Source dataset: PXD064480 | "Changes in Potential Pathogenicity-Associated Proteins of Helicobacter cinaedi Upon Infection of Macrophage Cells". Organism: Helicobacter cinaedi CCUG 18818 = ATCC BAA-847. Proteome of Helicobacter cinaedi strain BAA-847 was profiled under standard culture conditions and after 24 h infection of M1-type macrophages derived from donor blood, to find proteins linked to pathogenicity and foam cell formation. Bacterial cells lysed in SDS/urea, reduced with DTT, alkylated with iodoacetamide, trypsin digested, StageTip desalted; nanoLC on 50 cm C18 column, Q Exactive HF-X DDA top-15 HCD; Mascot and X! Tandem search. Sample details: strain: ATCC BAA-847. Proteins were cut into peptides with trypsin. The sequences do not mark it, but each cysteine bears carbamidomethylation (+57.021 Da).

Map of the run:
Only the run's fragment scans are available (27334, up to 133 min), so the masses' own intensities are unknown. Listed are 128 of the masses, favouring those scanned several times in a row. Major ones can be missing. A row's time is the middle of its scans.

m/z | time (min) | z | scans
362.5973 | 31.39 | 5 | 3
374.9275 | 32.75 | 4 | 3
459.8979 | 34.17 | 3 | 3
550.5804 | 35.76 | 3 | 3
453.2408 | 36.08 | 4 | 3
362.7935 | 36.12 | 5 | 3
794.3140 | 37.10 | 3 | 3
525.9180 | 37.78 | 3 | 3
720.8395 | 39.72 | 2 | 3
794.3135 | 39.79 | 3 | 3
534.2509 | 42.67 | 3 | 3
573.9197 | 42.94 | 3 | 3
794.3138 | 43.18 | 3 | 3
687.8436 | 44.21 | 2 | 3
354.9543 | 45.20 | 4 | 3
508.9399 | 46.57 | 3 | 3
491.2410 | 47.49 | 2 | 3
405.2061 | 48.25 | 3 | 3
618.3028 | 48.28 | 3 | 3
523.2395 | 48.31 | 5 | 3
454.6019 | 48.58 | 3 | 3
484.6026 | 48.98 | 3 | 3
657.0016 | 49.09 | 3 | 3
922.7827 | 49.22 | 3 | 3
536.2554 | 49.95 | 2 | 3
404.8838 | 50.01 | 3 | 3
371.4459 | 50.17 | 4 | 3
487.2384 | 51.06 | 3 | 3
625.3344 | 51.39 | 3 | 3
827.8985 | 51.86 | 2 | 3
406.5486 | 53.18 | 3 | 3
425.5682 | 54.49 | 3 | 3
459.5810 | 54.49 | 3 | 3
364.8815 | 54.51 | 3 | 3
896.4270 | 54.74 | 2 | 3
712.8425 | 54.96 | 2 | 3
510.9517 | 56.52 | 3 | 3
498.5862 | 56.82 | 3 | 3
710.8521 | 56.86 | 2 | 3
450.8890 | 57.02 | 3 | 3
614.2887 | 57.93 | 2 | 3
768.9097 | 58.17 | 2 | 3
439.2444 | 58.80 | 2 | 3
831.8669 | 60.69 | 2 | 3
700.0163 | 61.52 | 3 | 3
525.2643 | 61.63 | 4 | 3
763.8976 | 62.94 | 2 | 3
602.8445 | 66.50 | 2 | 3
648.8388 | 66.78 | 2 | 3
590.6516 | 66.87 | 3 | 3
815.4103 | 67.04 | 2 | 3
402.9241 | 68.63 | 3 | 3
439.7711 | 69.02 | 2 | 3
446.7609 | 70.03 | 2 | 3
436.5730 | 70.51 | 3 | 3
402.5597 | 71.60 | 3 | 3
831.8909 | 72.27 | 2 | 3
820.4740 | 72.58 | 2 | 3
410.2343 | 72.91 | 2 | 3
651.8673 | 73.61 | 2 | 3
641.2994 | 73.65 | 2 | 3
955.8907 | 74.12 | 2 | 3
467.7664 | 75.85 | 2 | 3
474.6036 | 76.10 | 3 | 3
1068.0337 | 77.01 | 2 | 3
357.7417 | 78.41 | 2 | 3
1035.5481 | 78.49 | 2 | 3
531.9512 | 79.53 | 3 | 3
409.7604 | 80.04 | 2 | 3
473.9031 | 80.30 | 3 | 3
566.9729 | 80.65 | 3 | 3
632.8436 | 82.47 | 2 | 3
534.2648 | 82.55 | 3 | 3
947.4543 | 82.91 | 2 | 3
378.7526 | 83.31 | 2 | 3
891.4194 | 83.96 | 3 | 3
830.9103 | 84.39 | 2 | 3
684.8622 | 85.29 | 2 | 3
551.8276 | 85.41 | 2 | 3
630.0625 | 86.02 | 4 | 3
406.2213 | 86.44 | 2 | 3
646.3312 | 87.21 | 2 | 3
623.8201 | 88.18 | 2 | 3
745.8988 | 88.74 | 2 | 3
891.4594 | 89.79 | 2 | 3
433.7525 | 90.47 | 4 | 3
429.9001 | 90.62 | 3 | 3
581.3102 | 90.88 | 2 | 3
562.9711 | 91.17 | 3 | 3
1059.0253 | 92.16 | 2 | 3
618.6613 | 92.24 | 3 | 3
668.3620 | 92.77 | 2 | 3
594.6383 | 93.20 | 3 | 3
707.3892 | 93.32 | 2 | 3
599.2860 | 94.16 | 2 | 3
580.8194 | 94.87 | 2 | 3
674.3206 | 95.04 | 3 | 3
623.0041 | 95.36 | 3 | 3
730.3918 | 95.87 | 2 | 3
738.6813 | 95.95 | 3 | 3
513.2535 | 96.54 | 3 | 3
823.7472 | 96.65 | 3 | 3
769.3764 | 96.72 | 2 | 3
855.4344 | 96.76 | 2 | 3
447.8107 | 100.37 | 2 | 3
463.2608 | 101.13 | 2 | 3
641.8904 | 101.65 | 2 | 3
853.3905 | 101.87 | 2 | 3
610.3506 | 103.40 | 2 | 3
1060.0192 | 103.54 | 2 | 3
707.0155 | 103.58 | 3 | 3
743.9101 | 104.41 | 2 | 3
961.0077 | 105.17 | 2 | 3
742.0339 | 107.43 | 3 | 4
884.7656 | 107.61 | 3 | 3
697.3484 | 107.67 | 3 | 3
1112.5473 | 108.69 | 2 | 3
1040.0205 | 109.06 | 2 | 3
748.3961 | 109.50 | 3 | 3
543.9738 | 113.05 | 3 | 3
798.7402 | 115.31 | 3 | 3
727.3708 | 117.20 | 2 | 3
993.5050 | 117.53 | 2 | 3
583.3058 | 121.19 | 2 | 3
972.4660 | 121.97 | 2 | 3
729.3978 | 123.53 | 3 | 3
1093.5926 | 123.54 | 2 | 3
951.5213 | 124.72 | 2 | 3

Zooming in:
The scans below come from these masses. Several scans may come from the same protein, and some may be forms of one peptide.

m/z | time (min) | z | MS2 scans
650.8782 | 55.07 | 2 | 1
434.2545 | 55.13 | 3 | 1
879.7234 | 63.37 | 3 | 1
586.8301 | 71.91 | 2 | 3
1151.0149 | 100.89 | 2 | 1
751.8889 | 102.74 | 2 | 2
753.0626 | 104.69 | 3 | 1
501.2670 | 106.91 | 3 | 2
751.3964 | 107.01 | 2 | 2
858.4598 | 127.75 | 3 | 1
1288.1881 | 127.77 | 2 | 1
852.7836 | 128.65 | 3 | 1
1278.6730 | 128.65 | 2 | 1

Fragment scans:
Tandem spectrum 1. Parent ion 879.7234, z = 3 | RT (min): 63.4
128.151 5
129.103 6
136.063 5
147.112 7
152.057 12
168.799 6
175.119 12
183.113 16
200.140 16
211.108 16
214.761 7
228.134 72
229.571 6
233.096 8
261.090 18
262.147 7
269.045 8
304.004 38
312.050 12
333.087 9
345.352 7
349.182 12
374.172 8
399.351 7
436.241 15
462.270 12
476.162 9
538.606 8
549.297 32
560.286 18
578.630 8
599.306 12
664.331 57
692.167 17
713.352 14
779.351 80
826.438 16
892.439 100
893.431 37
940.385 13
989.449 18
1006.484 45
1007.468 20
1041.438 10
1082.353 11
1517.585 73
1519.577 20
Peak assignments: nothing assigned
Likeliest peptide: unknown

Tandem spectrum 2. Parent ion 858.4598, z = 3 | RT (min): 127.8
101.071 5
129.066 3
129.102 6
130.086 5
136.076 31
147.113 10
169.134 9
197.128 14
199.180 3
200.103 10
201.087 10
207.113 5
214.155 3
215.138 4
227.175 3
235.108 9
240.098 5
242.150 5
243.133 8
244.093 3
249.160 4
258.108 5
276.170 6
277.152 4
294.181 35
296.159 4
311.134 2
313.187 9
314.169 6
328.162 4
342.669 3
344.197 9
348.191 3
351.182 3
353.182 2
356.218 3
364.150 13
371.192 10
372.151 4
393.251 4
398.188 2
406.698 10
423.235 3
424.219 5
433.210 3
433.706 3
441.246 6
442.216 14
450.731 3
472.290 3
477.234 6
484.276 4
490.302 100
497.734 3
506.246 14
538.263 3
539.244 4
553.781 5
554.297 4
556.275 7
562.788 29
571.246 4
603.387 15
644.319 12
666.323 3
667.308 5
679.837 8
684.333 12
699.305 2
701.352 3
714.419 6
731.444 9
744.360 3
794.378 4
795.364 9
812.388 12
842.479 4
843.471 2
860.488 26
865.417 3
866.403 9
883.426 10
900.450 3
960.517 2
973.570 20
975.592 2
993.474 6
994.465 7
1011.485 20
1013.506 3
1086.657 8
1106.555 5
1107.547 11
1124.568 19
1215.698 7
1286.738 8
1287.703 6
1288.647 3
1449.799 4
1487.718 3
Peak assignments: a1 = 101.071; y1-H2O = 129.102; y1-NH3 = 130.086; imm Y = 136.076; y1 = 147.113; y3^2 = 197.128; int LL-CO = 199.180; b2 = 200.103; int AE = 201.087; int YA-CO = 207.113; int LQ-CO = 214.155; int EL-CO = 215.138; int LL = 227.175; int YA = 235.108; int EQ-H2O = 240.098; int LQ = 242.150; int EL = 243.133; int QD = 244.093; int EQ = 258.108; y2-H2O = 276.170; y2-NH3 = 277.152; y2 = 294.181; b3-NH3 = 296.159; b3 = 313.187; int AEL = 314.169; int QQA = 328.162; int PVF = 344.197; int LYA = 348.191; int LEQ-H2O = 353.182; int ELL = 356.218; int YAE = 364.150; int LEQ = 371.192; int QDQ = 372.151; y3 = 393.251; b4-H2O = 423.235; b4-NH3 = 424.219; b4 = 441.246; y4-H2O = 472.290; int LYAE = 477.234; int LLEQ = 484.276; y4 = 490.302; b5-H2O = 538.263; b5-NH3 = 539.244; b5 = 556.275; y5 = 603.387; b6-H2O = 666.323; b6-NH3 = 667.308; b6 = 684.333; y6-NH3 = 714.419; y6 = 731.444; b7-H2O = 794.378; b7-NH3 = 795.364; b7 = 812.388; y7-H2O = 842.479; y7 = 860.488; b8-H2O = 865.417; b8-NH3 = 866.403; b8 = 883.426; y8 = 973.570; b9-H2O = 993.474; b9-NH3 = 994.465; b9 = 1011.485; y9 = 1086.657; b10-H2O = 1106.555; b10-NH3 = 1107.547; b10 = 1124.568; y10 = 1215.698; y11 = 1286.738; y12 = 1449.799; b13 = 1487.718
Likeliest peptide: QALQDQQAQLYAELLEQLPVFK
Assignment confidence: almost certain
Protein: ATP synthase subunit b (atpF, A0AAI8MP85)

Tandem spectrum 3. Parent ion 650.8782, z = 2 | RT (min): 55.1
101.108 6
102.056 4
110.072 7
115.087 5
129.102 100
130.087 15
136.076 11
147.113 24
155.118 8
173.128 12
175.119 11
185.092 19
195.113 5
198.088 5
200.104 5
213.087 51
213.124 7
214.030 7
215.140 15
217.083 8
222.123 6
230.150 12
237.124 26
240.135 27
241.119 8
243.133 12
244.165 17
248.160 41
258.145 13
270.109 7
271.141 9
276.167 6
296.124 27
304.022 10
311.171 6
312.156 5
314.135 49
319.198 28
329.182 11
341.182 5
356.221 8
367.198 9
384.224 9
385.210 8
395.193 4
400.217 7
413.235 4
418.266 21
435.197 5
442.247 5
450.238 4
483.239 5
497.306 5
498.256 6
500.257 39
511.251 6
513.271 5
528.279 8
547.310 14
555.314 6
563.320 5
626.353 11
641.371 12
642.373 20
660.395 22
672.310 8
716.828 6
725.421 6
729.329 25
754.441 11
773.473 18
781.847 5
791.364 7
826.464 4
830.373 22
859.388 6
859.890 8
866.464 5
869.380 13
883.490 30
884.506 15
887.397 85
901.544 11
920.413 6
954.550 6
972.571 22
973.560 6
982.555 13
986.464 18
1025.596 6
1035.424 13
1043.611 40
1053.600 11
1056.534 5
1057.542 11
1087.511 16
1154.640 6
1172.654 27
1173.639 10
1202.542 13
Peak assignments: a1 = 101.108; imm E = 102.056; y1-H2O = 129.102; y1-NH3 = 130.087; y1 = 147.113; a2 = 230.150; b2-H2O = 240.135; b2-NH3 = 241.119; y2 = 248.160; b2 = 258.145; int AAQ = 271.141; b3-H2O = 311.171; b3-NH3 = 312.156; y3 = 319.198; b3 = 329.182; int ILE = 356.221; int AAQI = 384.224; b4 = 400.217; y4 = 418.266; b8^2 = 442.247; b5-NH3 = 511.251; b5 = 528.279; y5 = 547.310; b6 = 641.371; p-NH3^2 = 642.373; y6 = 660.395; b7 = 754.441; y7 = 773.473; b8-NH3 = 866.464; b8 = 883.490; y8-NH3 = 884.506; y8 = 901.544; y9-H2O = 954.550; y9 = 972.571; b9 = 982.555; y10-H2O = 1025.596; y10 = 1043.611; b10 = 1053.600; b11 = 1154.640; y11 = 1172.654
Likeliest peptide: KEAAQILEVATK
Assignment confidence: almost certain
Protein: ATP synthase subunit b (atpF, A0AAI8MP85)

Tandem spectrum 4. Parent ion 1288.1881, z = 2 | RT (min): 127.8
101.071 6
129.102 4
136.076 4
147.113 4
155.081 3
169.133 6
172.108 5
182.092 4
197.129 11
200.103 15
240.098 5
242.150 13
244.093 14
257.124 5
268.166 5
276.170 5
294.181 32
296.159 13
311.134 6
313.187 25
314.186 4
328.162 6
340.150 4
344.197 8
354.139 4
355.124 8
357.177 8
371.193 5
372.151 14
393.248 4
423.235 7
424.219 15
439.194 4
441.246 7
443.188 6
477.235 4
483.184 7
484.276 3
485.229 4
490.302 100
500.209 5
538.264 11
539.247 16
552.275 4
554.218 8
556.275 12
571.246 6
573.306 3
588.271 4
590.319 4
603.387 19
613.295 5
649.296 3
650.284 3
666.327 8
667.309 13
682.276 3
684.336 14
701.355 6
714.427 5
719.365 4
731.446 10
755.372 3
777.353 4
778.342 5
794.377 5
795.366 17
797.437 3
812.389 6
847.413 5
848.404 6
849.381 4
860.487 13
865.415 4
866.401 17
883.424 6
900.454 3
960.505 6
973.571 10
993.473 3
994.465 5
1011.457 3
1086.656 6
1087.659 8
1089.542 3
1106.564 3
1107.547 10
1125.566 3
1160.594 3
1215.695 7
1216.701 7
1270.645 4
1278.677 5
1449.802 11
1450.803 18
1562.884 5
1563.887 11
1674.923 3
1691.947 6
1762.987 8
Peak assignments: a1 = 101.071; y1-H2O = 129.102; imm Y = 136.076; y1 = 147.113; int PV-CO = 169.133; a2 = 172.108; b2-H2O = 182.092; int PV = 197.129; b2 = 200.103; int LQ = 242.150; int QD = 244.093; int QQ = 257.124; y2-H2O = 276.170; y2 = 294.181; b3-NH3 = 296.159; b3 = 313.187; int QQA = 328.162; int PVF = 344.197; int LQD = 357.177; int LEQ = 371.193; int QDQ = 372.151; y3 = 393.248; b4-H2O = 423.235; b4-NH3 = 424.219; b4 = 441.246; int DQQA = 443.188; int LYAE = 477.235; int LLEQ = 484.276; y4 = 490.302; int QDQQ = 500.209; b5-H2O = 538.264; b5-NH3 = 539.247; b5 = 556.275; y5 = 603.387; b6-H2O = 666.327; b6-NH3 = 667.309; b6 = 684.336; y6 = 731.446; b7-H2O = 794.377; b7-NH3 = 795.366; b7 = 812.389; y7 = 860.487; b8-H2O = 865.415; b8-NH3 = 866.401; b8 = 883.424; y8 = 973.571; b9-H2O = 993.473; b9-NH3 = 994.465; y9 = 1086.656; y9 isotope = 1087.659; b10-H2O = 1106.564; b10-NH3 = 1107.547; y10 = 1215.695; y10 isotope = 1216.701; p-NH3^2 = 1278.677; y12 = 1449.802; y12 isotope = 1450.803; y13 = 1562.884; y13 isotope = 1563.887
Likeliest peptide: QALQDQQAQLYAELLEQLPVFK selected as M+2
Assignment confidence: almost certain
Protein: ATP synthase subunit b (atpF, A0AAI8MP85)

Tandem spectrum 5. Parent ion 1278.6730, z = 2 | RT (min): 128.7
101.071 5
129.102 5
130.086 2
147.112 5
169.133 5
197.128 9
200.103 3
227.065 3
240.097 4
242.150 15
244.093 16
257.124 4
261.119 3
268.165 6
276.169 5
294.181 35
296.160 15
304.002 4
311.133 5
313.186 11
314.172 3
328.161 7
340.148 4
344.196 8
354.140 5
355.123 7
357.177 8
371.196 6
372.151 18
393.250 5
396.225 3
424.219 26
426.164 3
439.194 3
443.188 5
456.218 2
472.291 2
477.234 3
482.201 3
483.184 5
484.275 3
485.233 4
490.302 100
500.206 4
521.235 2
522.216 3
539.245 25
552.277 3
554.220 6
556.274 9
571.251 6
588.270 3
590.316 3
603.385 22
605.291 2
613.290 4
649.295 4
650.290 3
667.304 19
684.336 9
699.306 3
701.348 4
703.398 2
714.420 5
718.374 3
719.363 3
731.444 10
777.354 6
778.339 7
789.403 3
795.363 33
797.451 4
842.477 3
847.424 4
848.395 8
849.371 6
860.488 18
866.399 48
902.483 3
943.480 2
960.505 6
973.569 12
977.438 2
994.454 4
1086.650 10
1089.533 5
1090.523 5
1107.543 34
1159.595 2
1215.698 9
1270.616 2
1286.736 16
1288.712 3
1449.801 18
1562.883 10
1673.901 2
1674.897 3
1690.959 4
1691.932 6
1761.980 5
Compared with scan 2, the neutral mass is about 17.03 Da lighter. The peaks in common include that scan's y5, y6, y7, y8, y9, y10, y11 and y12. Shifted by that mass: scan 2's b3 to 296.160, b4 to 424.219, b5 to 539.245, b6 to 667.304, b7 to 795.363.
Peak assignments: imm Q = 101.071; y1-H2O = 129.102; y1-NH3 = 130.086; y1 = 147.112; int PV-CO = 169.133; int PV = 197.128; int QA = 200.103; int LQ = 242.150; int QD = 244.093; int QQ = 257.124; a3 = 268.165; y2-H2O = 276.169; y2 = 294.181; b3 = 296.160; int ALQ = 313.186; int AEL = 314.172; int QQA = 328.161; int PVF = 344.196; int LQD = 357.177; int QDQ = 372.151; y3 = 393.250; a4 = 396.225; b4 = 424.219; int DQQA = 443.188; int QQAQ = 456.218; y4-H2O = 472.291; int LYAE = 477.234; int LLEQ = 484.275; int LQDQ = 485.233; y4 = 490.302; int QDQQ = 500.206; b5-H2O = 521.235; b5-NH3 = 522.216; b5 = 539.245; y5 = 603.385; b6-H2O = 649.295; b6 = 667.304; y6-NH3 = 714.420; y6 = 731.444; b7-H2O = 777.354; b7-NH3 = 778.339; b7 = 795.363; y7-H2O = 842.477; b8-H2O = 848.395; b8-NH3 = 849.371; y7 = 860.488; b8 = 866.399; y8 = 973.569; b9-NH3 = 977.438; b9 = 994.454; y9 = 1086.650; b10-H2O = 1089.533; b10-NH3 = 1090.523; b10 = 1107.543; y10 = 1215.698; b11 = 1270.616; y11 = 1286.736; y12 = 1449.801; y13 = 1562.883; y14-NH3 = 1673.901; y14-NH3 isotope = 1674.897; y15 = 1761.980
Likeliest peptide: (pyro)-QALQDQQAQLYAELLEQLPVFK
Assignment confidence: almost certain
Protein: ATP synthase subunit b (atpF, A0AAI8MP85)

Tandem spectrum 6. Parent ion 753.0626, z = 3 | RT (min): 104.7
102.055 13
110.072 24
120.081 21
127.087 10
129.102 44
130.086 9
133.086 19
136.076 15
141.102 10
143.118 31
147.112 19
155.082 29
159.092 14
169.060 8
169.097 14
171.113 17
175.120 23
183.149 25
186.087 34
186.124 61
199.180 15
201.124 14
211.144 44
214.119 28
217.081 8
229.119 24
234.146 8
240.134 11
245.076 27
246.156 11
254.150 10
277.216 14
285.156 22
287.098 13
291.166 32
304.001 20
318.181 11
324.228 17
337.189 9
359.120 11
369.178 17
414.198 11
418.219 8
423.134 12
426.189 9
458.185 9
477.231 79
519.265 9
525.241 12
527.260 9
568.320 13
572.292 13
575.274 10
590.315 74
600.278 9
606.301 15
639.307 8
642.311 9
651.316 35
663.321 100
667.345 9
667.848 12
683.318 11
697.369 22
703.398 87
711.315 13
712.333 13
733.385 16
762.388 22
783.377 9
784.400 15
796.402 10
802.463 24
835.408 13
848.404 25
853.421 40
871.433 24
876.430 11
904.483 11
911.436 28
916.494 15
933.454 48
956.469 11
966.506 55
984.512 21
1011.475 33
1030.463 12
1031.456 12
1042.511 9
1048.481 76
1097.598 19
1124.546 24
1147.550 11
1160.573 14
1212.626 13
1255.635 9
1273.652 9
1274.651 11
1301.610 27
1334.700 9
Peak assignments: imm E = 102.055; imm H = 110.072; imm F = 120.081; y1-H2O = 129.102; y1-NH3 = 130.086; a2 = 143.118; y1 = 147.112; b2 = 171.113; y2 = 234.146; y3 = 291.166; b3 = 318.181; int DEN = 359.120; int DENV = 458.185; y5 = 477.231; int FIHE = 527.260; b5 = 568.320; y6 = 590.315; b6 = 697.369; y7 = 703.398; b7 = 784.400; y8 = 802.463; b8-H2O = 853.421; b8 = 871.433; b9-H2O = 966.506; b9 = 984.512; b10 = 1097.598; y11 = 1160.573; b11 = 1212.626; y12-H2O = 1255.635; y12 = 1273.652; y12 isotope = 1274.651
Likeliest peptide: AVFIHESSIIDENVIIGEGSK
Assignment confidence: almost certain
Protein: Bacterial transferase hexapeptide repeat protein (HCBAA847_1125, A0AAI8MNW2)
Apparently also in the isolation window: ANVEWGAVEPGVDGNVGSTGWR/3 at m/z 753.03, with y1 = 175.120; b2 = 186.087; b3 = 285.156; b4 = 414.198; y3 = 418.219; y4 = 519.265; b5 = 600.278; y5 = 606.301; y6 = 663.321; y7 = 762.388; y8 = 876.430; y9 = 933.454; y10 = 1048.481; y11 = 1147.550

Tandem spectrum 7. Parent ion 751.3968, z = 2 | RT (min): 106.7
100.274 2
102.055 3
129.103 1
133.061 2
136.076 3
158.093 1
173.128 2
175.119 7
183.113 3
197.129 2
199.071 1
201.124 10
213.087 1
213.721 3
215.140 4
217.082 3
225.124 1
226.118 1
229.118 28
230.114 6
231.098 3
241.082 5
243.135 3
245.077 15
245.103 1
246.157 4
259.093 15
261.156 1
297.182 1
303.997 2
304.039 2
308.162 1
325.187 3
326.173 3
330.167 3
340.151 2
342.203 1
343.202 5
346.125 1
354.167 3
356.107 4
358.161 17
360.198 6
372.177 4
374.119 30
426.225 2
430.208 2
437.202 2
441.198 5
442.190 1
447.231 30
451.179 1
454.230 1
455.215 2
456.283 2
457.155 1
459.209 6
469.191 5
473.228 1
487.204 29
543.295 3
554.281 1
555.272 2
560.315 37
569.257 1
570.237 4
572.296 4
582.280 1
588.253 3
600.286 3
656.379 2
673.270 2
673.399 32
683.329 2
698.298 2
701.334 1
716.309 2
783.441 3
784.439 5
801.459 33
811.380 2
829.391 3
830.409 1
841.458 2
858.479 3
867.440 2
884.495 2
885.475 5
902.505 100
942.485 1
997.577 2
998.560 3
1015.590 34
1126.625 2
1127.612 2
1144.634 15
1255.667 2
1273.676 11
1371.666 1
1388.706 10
Peak assignments: imm E = 102.055; y1-NH3 = 158.093; y1 = 175.119; int IT-H2O = 197.129; a2 = 201.124; int IT = 215.140; int DE-CO = 217.082; int EI-H2O = 225.124; b2 = 229.118; int TQ = 230.114; int EE-CO = 231.098; int EE-H2O = 241.082; int EI = 243.135; int DE = 245.077; y2 = 246.157; int EE = 259.093; a3 = 330.167; b3-H2O = 340.151; int EEI-H2O = 354.167; int DEE-H2O = 356.107; b3 = 358.161; y3 = 360.198; int EEI = 372.177; int DEE = 374.119; y4-NH3 = 430.208; y4 = 447.231; int ITQI = 456.283; a4 = 459.209; b4-H2O = 469.191; int EEIT = 473.228; b4 = 487.204; y5 = 560.315; a5 = 572.296; b5-H2O = 582.280; b5 = 600.286; y6-NH3 = 656.379; y6 = 673.399; b6-H2O = 683.329; b6 = 701.334; y7-H2O = 783.441; y7-NH3 = 784.439; y7 = 801.459; b7-H2O = 811.380; b7 = 829.391; y8-H2O = 884.495; y8-NH3 = 885.475; y8 = 902.505; b8 = 942.485; y9-H2O = 997.577; y9-NH3 = 998.560; y9 = 1015.590; y10-H2O = 1126.625; y10-NH3 = 1127.612; y10 = 1144.634; y11-H2O = 1255.667; y11 = 1273.676; y12-NH3 = 1371.666; y12 = 1388.706
Likeliest peptide: IDEEITQILSNAR
Assignment confidence: almost certain
Protein: ATP synthase subunit b (atpF, A0AAI8MP85)

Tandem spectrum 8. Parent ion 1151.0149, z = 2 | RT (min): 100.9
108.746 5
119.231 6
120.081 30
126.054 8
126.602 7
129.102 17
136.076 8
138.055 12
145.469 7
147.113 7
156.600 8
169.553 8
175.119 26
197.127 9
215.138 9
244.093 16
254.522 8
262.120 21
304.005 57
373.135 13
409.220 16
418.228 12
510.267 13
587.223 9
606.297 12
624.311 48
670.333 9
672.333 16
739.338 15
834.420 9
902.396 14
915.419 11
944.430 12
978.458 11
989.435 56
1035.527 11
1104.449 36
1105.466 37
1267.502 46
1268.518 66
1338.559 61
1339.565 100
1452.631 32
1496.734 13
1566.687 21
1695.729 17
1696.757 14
Peak assignments: imm F = 120.081; imm Y = 136.076; y1 = 175.119; b2-H2O = 197.127; b2 = 215.138; int NE = 244.093; int FN = 262.120; int NEE = 373.135; y3 = 409.220; y4 = 510.267; y5-H2O = 606.297; y5 = 624.311; y6 = 739.338; y7 = 902.396; b8-NH3 = 944.430; y8 = 989.435; y9 = 1104.449; y10 = 1267.502; y11 = 1338.559; y11 isotope = 1339.565
Likeliest peptide: LTFNEENLAYDSYDNTAYR selected as M+2
Assignment confidence: more likely than not
Other contenders: LTFNEEN(deam)LAYDSYDNTAYR selected as M+1 [less likely]
The 1 Da shift has two readings: isotope or deamidation.
Protein: Bacterial transferase hexapeptide repeat protein (HCBAA847_1125, A0AAI8MNW2)

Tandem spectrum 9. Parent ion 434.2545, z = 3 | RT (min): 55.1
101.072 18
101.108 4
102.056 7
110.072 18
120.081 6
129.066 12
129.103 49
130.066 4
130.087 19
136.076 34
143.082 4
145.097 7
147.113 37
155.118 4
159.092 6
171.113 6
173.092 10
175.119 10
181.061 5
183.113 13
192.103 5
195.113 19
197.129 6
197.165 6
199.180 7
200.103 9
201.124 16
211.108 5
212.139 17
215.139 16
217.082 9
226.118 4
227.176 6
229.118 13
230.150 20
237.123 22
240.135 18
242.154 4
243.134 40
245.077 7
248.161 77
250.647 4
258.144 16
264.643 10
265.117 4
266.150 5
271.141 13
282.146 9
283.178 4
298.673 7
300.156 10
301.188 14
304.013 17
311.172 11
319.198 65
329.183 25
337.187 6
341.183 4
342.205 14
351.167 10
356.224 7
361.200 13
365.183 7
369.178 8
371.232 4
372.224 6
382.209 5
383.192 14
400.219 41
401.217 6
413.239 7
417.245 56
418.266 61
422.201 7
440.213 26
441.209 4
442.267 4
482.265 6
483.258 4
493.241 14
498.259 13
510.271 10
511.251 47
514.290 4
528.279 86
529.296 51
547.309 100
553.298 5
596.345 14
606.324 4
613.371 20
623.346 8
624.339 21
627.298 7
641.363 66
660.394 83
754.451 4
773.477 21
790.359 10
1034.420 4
The same neutral mass as scan 3, at another charge and at about the same time. The peaks in common include scan 3's b7, y1, y2, y3, y4, y5, y6 and y7.
Peak assignments: imm Q = 101.072; a1 = 101.108; imm E = 102.056; y1-H2O = 129.103; y1-NH3 = 130.087; int AA = 143.082; int AT-CO = 145.097; y1 = 147.113; int VA = 171.113; int AT = 173.092; b4-NH3^2 = 192.103; int IL-CO = 199.180; int AQ = 200.103; y4-NH3^2 = 201.124; int EV-H2O = 211.108; int LE-CO = 215.139; int IL = 227.176; int EV = 229.118; a2 = 230.150; b2-H2O = 240.135; int LE = 243.134; y2 = 248.161; b2 = 258.144; b5^2 = 264.643; int AAQ = 271.141; int EVA-H2O = 282.146; int EVA = 300.156; a3 = 301.188; b3-H2O = 311.172; y3 = 319.198; b3 = 329.183; int LEV = 342.205; a4 = 372.224; b4-H2O = 382.209; b4-NH3 = 383.192; b4 = 400.219; int LEVA = 413.239; y4 = 418.266; y8-H2O^2 = 442.267; b5-H2O = 510.271; b5-NH3 = 511.251; b5 = 528.279; y5-H2O = 529.296; y5 = 547.309; a6 = 613.371; b6-H2O = 623.346; b6-NH3 = 624.339; b6 = 641.363; y6 = 660.394; b7 = 754.451; y7 = 773.477
Likeliest peptide: KEAAQILEVATK
Assignment confidence: almost certain
Protein: ATP synthase subunit b (atpF, A0AAI8MP85)

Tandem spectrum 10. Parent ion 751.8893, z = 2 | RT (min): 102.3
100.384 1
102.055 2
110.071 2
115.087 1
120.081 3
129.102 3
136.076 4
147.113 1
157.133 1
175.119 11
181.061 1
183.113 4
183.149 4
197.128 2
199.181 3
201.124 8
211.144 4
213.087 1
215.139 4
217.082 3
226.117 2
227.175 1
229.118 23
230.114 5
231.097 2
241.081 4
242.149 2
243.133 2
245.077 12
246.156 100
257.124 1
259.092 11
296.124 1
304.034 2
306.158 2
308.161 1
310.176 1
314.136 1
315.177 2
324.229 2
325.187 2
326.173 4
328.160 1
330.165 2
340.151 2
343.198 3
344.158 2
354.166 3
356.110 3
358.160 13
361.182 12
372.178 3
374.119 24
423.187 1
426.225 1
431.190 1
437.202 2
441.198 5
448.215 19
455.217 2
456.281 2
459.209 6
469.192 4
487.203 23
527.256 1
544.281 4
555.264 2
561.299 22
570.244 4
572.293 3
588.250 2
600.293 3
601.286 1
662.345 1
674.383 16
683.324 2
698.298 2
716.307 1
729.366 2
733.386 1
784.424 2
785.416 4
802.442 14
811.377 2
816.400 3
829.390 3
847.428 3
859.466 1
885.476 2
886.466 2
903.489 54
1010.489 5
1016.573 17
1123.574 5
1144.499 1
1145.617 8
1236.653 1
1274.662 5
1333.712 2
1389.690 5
Compared with scan 7, this peptide measures about 0.99 Da heavier. Shared peaks include that scan's b2, b3, b4, b5, b7, y1 and y2. Moved by the same mass: that scan's y3 to 361.182, y4 to 448.215, y5 to 561.299, y6 to 674.383, y7 to 802.442.
Peak assignments: imm E = 102.055; y1 = 175.119; int IT-H2O = 197.128; int IL-CO = 199.181; a2 = 201.124; int IT = 215.139; int DE-CO = 217.082; int IL = 227.175; b2 = 229.118; int TQ = 230.114; int EE-CO = 231.097; int EE-H2O = 241.081; int QI = 242.149; int EI = 243.133; int DE = 245.077; y2 = 246.156; int EE = 259.092; int ITQ-H2O = 325.187; a3 = 330.165; b3-H2O = 340.151; int ITQ = 343.198; y3-NH3 = 344.158; int EEI-H2O = 354.166; int DEE-H2O = 356.110; b3 = 358.160; y3 = 361.182; int EEI = 372.178; int DEE = 374.119; y4-NH3 = 431.190; y4 = 448.215; int ITQI = 456.281; a4 = 459.209; b4-H2O = 469.192; b4 = 487.203; y5 = 561.299; a5 = 572.293; b5 = 600.293; y6 = 674.383; b6-H2O = 683.324; y7-H2O = 784.424; y7-NH3 = 785.416; y7 = 802.442; b7-H2O = 811.377; b7 = 829.390; y8-H2O = 885.476; y8-NH3 = 886.466; y8 = 903.489; y9 = 1016.573; y10 = 1145.617; y11 = 1274.662; y12 = 1389.690
Likeliest peptide: IDEEITQILSN(deam)AR
Assignment confidence: almost certain
Protein: ATP synthase subunit b (atpF, A0AAI8MP85)

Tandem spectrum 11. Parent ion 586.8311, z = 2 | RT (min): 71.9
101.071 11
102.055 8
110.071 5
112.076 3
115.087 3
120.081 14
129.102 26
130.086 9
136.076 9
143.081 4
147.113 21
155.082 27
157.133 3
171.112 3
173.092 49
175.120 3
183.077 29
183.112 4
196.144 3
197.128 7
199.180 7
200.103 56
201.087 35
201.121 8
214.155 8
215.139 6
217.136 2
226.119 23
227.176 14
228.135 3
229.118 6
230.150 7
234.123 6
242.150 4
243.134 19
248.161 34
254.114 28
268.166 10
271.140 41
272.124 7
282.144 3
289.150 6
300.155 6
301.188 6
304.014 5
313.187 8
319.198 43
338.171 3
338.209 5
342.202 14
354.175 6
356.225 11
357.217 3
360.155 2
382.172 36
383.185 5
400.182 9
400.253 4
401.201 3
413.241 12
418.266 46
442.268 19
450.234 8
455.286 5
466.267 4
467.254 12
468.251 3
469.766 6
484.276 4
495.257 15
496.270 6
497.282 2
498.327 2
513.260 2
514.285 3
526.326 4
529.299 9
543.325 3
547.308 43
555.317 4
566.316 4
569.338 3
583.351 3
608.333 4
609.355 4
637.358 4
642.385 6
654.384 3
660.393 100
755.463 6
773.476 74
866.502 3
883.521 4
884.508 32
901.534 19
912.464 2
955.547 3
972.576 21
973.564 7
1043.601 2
Compared with scan 9, this peptide measures about 128.09 Da lighter. The peaks in common include that scan's y1, y2, y3, y4, y5, y6 and y7. Moved by the same mass: scan 9's b3 to 201.087 (b2 here), b4 to 272.124 (b3 here), b5 to 400.182 (b4 here).
Peak assignments: imm Q = 101.071; a1 = 102.055; int AA-CO = 115.087; y1-H2O = 129.102; y1-NH3 = 130.086; int AA = 143.081; y1 = 147.113; int VA = 171.112; a2 = 173.092; b2-H2O = 183.077; int IL-CO = 199.180; int AQ = 200.103; b2 = 201.087; int EV-CO = 201.121; int QI-CO = 214.155; int LE-CO = 215.139; int IL = 227.176; int EV = 229.118; y2-H2O = 230.150; int QI = 242.150; int LE = 243.134; y2 = 248.161; b3-H2O = 254.114; int AAQ = 271.140; b3 = 272.124; int EVA-H2O = 282.144; int EVA = 300.155; y3-H2O = 301.188; int AQI = 313.187; y3 = 319.198; int LEV = 342.202; b4-H2O = 382.172; b4 = 400.182; y4-H2O = 400.253; int EVAT = 401.201; int LEVA = 413.241; y4 = 418.266; y8-H2O^2 = 442.268; int ILEV = 455.286; int QILE = 484.276; b5-H2O = 495.257; y5-H2O = 529.299; y5 = 547.308; y6-H2O = 642.385; y6 = 660.393; y7-H2O = 755.463; y7 = 773.476; y8-H2O = 883.521; y8-NH3 = 884.508; y8 = 901.534; y9-NH3 = 955.547; y9 = 972.576; y10 = 1043.601
Likeliest peptide: EAAQILEVATK
Assignment confidence: almost certain
Protein: ATP synthase subunit b (atpF, A0AAI8MP85)

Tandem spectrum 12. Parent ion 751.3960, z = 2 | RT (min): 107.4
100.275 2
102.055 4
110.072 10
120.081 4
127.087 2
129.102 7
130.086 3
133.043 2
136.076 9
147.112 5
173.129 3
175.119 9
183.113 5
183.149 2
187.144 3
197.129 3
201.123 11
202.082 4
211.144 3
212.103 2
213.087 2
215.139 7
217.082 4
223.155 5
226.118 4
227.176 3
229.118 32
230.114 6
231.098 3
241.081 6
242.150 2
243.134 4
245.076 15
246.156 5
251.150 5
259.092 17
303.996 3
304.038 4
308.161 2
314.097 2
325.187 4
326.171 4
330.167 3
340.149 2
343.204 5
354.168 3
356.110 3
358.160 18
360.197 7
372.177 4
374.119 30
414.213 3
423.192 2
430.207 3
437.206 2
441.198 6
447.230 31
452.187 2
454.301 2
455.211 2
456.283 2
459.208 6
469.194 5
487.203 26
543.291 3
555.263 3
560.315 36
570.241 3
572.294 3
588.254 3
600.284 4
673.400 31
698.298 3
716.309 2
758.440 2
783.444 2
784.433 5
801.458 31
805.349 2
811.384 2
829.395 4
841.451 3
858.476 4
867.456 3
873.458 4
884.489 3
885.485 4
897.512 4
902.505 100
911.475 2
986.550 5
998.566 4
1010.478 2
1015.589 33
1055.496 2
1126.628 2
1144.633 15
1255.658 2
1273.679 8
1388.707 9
Same precursor as scan 7. Shared peaks include scan 7's y5, y6, y7, y8, y9, y10, y11 and y12.
Peak assignments: imm E = 102.055; y1 = 175.119; int IT-CO = 187.144; int IT-H2O = 197.129; a2 = 201.123; int SN = 202.082; int TQ-H2O = 212.103; int IT = 215.139; int DE-CO = 217.082; int IL = 227.176; b2 = 229.118; int TQ = 230.114; int EE-CO = 231.098; int EE-H2O = 241.081; int QI = 242.150; int EI = 243.134; int DE = 245.076; y2 = 246.156; int EE = 259.092; a3 = 330.167; b3-H2O = 340.149; int EEI-H2O = 354.168; int DEE-H2O = 356.110; b3 = 358.160; y3 = 360.197; int EEI = 372.177; int DEE = 374.119; y4-NH3 = 430.207; y4 = 447.230; int ITQI = 456.283; a4 = 459.208; b4-H2O = 469.194; b4 = 487.203; y5-NH3 = 543.291; y5 = 560.315; a5 = 572.294; b5 = 600.284; y6 = 673.400; y7-H2O = 783.444; y7-NH3 = 784.433; y7 = 801.458; b7-H2O = 811.384; b7 = 829.395; y8-H2O = 884.489; y8-NH3 = 885.485; y8 = 902.505; y9-NH3 = 998.566; y9 = 1015.589; y10-H2O = 1126.628; y10 = 1144.633; y11-H2O = 1255.658; y11 = 1273.679; y12 = 1388.707
Likeliest peptide: IDEEITQILSNAR
Assignment confidence: almost certain
Protein: ATP synthase subunit b (atpF, A0AAI8MP85)

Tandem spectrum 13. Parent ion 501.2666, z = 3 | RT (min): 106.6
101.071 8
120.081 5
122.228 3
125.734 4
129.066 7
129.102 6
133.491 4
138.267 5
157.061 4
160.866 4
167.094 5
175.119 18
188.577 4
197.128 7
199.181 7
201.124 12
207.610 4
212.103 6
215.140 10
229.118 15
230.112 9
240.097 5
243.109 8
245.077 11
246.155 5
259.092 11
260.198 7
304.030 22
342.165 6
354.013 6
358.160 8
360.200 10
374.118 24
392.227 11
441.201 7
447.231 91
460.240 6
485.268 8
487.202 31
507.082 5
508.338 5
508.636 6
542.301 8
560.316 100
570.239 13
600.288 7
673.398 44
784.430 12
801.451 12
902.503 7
Same neutral mass as scan 12, in a different charge state. Recurring here: that scan's y1, y2, y3, y4, y5, y6, y7 and y8.
Peak assignments: imm Q = 101.071; y1 = 175.119; int IT-H2O = 197.128; a2 = 201.124; int TQ-H2O = 212.103; int IT = 215.140; b2 = 229.118; int TQ = 230.112; int DE = 245.077; y2 = 246.155; int EE = 259.092; b3 = 358.160; y3 = 360.200; int DEE = 374.118; y7-H2O^2 = 392.227; y4 = 447.231; b4 = 487.202; y5-H2O = 542.301; y5 = 560.316; b5 = 600.288; y6 = 673.398; y7-NH3 = 784.430; y7 = 801.451; y8 = 902.503
Likeliest peptide: IDEEITQILSNAR
Assignment confidence: almost certain
Protein: ATP synthase subunit b (atpF, A0AAI8MP85)

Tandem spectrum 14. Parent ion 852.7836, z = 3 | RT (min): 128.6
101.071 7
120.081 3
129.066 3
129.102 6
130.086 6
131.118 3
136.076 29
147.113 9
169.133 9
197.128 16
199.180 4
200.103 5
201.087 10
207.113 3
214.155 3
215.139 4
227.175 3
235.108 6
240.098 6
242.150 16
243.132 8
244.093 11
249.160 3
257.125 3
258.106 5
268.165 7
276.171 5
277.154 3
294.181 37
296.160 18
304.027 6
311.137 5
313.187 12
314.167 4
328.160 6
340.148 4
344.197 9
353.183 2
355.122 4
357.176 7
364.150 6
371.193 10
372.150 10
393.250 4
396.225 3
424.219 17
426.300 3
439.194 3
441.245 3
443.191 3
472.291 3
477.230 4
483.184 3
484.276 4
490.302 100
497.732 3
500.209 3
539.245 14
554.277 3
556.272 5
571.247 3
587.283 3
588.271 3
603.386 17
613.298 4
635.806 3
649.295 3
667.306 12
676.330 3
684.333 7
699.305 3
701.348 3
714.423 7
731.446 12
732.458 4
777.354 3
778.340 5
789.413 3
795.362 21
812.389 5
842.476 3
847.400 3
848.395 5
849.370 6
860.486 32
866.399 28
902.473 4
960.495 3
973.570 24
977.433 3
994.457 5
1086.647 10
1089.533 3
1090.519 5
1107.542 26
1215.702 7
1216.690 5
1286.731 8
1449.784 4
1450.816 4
Same neutral mass as scan 5, in a different charge state and at about the same time. Recurring here: scan 5's y5, y6, y7, y8, y9, y10, y11 and y12.
Peak assignments: imm Q = 101.071; imm F = 120.081; y1-H2O = 129.102; y1-NH3 = 130.086; imm Y = 136.076; y1 = 147.113; y3^2 = 197.128; int LL-CO = 199.180; int QA = 200.103; int AE = 201.087; int YA-CO = 207.113; int LQ-CO = 214.155; int EL-CO = 215.139; int LL = 227.175; int YA = 235.108; int EQ-H2O = 240.098; int LQ = 242.150; int EL = 243.132; int QD = 244.093; int QQ = 257.125; int EQ = 258.106; a3 = 268.165; y2-H2O = 276.171; y2-NH3 = 277.154; y2 = 294.181; b3 = 296.160; int ALQ = 313.187; int QQA = 328.160; int PVF = 344.197; int LEQ-H2O = 353.183; int LQD = 357.176; int YAE = 364.150; int LEQ = 371.193; int QDQ = 372.150; y3 = 393.250; a4 = 396.225; b4 = 424.219; int QAQL = 441.245; int DQQA = 443.191; y4-H2O = 472.291; int LYAE = 477.230; int LLEQ = 484.276; y4 = 490.302; int QDQQ = 500.209; b5 = 539.245; y5 = 603.386; b6-H2O = 649.295; b6 = 667.306; y6-NH3 = 714.423; y6 = 731.446; b7-H2O = 777.354; b7-NH3 = 778.340; b7 = 795.362; y7-H2O = 842.476; b8-H2O = 848.395; b8-NH3 = 849.370; y7 = 860.486; b8 = 866.399; y8 = 973.570; b9-NH3 = 977.433; b9 = 994.457; y9 = 1086.647; b10-H2O = 1089.533; b10-NH3 = 1090.519; b10 = 1107.542; y10 = 1215.702; y11 = 1286.731; y12 = 1449.784
Likeliest peptide: (pyro)-QALQDQQAQLYAELLEQLPVFK
Assignment confidence: almost certain
Protein: ATP synthase subunit b (atpF, A0AAI8MP85)

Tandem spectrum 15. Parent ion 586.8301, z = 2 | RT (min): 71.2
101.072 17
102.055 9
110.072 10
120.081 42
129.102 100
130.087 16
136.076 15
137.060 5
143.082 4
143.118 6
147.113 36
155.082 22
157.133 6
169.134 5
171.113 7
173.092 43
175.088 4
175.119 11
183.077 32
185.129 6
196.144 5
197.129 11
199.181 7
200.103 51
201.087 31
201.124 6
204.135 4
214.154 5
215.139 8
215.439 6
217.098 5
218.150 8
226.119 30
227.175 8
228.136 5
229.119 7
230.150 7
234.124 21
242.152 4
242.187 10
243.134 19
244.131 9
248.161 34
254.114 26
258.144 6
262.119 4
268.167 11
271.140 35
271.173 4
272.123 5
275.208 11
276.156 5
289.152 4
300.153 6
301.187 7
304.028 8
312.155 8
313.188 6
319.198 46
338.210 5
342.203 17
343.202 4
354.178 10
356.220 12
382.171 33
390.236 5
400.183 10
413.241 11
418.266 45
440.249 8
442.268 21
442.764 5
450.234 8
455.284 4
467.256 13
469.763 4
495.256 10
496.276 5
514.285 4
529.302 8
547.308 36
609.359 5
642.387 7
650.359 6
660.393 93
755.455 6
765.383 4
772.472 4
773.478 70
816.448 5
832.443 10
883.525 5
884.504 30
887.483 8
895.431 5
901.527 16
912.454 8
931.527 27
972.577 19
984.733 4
The same precursor as scan 11. Recurring here: scan 11's y2, y3, y4, y5, y6, y7, y8 and y9.
Peak assignments: imm Q = 101.072; a1 = 102.055; y1-H2O = 129.102; y1-NH3 = 130.087; int AA = 143.082; int VA-CO = 143.118; y1 = 147.113; int VA = 171.113; a2 = 173.092; b2-H2O = 183.077; int IL-CO = 199.181; int AQ = 200.103; b2 = 201.087; int EV-CO = 201.124; int QI-CO = 214.154; int LE-CO = 215.139; int IL = 227.175; int EV = 229.119; y2-H2O = 230.150; int QI = 242.152; int LE = 243.134; a3 = 244.131; y2 = 248.161; b3-H2O = 254.114; int AAQ = 271.140; b3 = 272.123; int EVA = 300.153; y3-H2O = 301.187; int AQI = 313.188; y3 = 319.198; int ILE-H2O = 338.210; int LEV = 342.203; int ILE = 356.220; b4-H2O = 382.171; b4 = 400.183; int LEVA = 413.241; y4 = 418.266; y8-H2O^2 = 442.268; int ILEV = 455.284; b5-H2O = 495.256; y5-H2O = 529.302; y5 = 547.308; y6-H2O = 642.387; y6 = 660.393; y7 = 773.478; y8-H2O = 883.525; y8-NH3 = 884.504; y8 = 901.527; y9 = 972.577
Likeliest peptide: EAAQILEVATK
Assignment confidence: almost certain
Protein: ATP synthase subunit b (atpF, A0AAI8MP85)

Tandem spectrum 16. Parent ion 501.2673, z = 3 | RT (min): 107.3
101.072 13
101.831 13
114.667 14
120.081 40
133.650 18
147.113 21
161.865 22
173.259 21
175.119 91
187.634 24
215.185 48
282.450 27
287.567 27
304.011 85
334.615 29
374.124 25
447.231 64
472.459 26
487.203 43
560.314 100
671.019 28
The same neutral mass as scan 7, at another charge. The peaks in common include that scan's b4, y1, y4 and y5.
Peak assignments: imm Q = 101.072; y1 = 175.119; y4 = 447.231; b4 = 487.203; y5 = 560.314
Likeliest peptide: IDEEITQILSNAR
Assignment confidence: highly likely
Protein: ATP synthase subunit b (atpF, A0AAI8MP85)

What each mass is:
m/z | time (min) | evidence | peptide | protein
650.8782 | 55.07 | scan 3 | KEAAQILEVATK | atpF
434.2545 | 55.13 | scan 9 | KEAAQILEVATK | atpF
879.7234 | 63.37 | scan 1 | no label | -
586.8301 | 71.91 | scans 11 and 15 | EAAQILEVATK | atpF
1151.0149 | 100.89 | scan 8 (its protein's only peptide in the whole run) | LTFNEENLAYDSYDNTAYR selected as M+2 (uncertain) | Bacterial transferase hexapeptide repeat protein (A0AAI8MNW2) (rests on one peptide)
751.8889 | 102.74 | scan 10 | IDEEITQILSN(deam)AR | atpF
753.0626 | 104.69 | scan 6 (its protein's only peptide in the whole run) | AVFIHESSIIDENVIIGEGSK | Bacterial transferase hexapeptide repeat protein (A0AAI8MNW2) (rests on one peptide)
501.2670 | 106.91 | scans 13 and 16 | IDEEITQILSNAR | atpF
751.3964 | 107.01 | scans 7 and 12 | IDEEITQILSNAR | atpF
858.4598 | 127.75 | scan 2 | QALQDQQAQLYAELLEQLPVFK | atpF
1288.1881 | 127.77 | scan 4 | QALQDQQAQLYAELLEQLPVFK selected as M+2 | atpF
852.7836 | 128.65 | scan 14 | (pyro)-QALQDQQAQLYAELLEQLPVFK | atpF
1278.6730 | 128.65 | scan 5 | (pyro)-QALQDQQAQLYAELLEQLPVFK | atpF

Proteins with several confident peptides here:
- Scans 2, 3, 4, 5, 7, 9, 10, 11, 12, 13, 14, 15 and 16: 4 peptides of ATP synthase subunit b (atpF, A0AAI8MP85). These scans cover residues 60-84 and 110-131 of its 141 residues.
- Scans 6 and 8: 2 peptides of Bacterial transferase hexapeptide repeat protein (HCBAA847_1125, A0AAI8MNW2). These scans cover residues 2-22 and 162-180 of its 189 residues.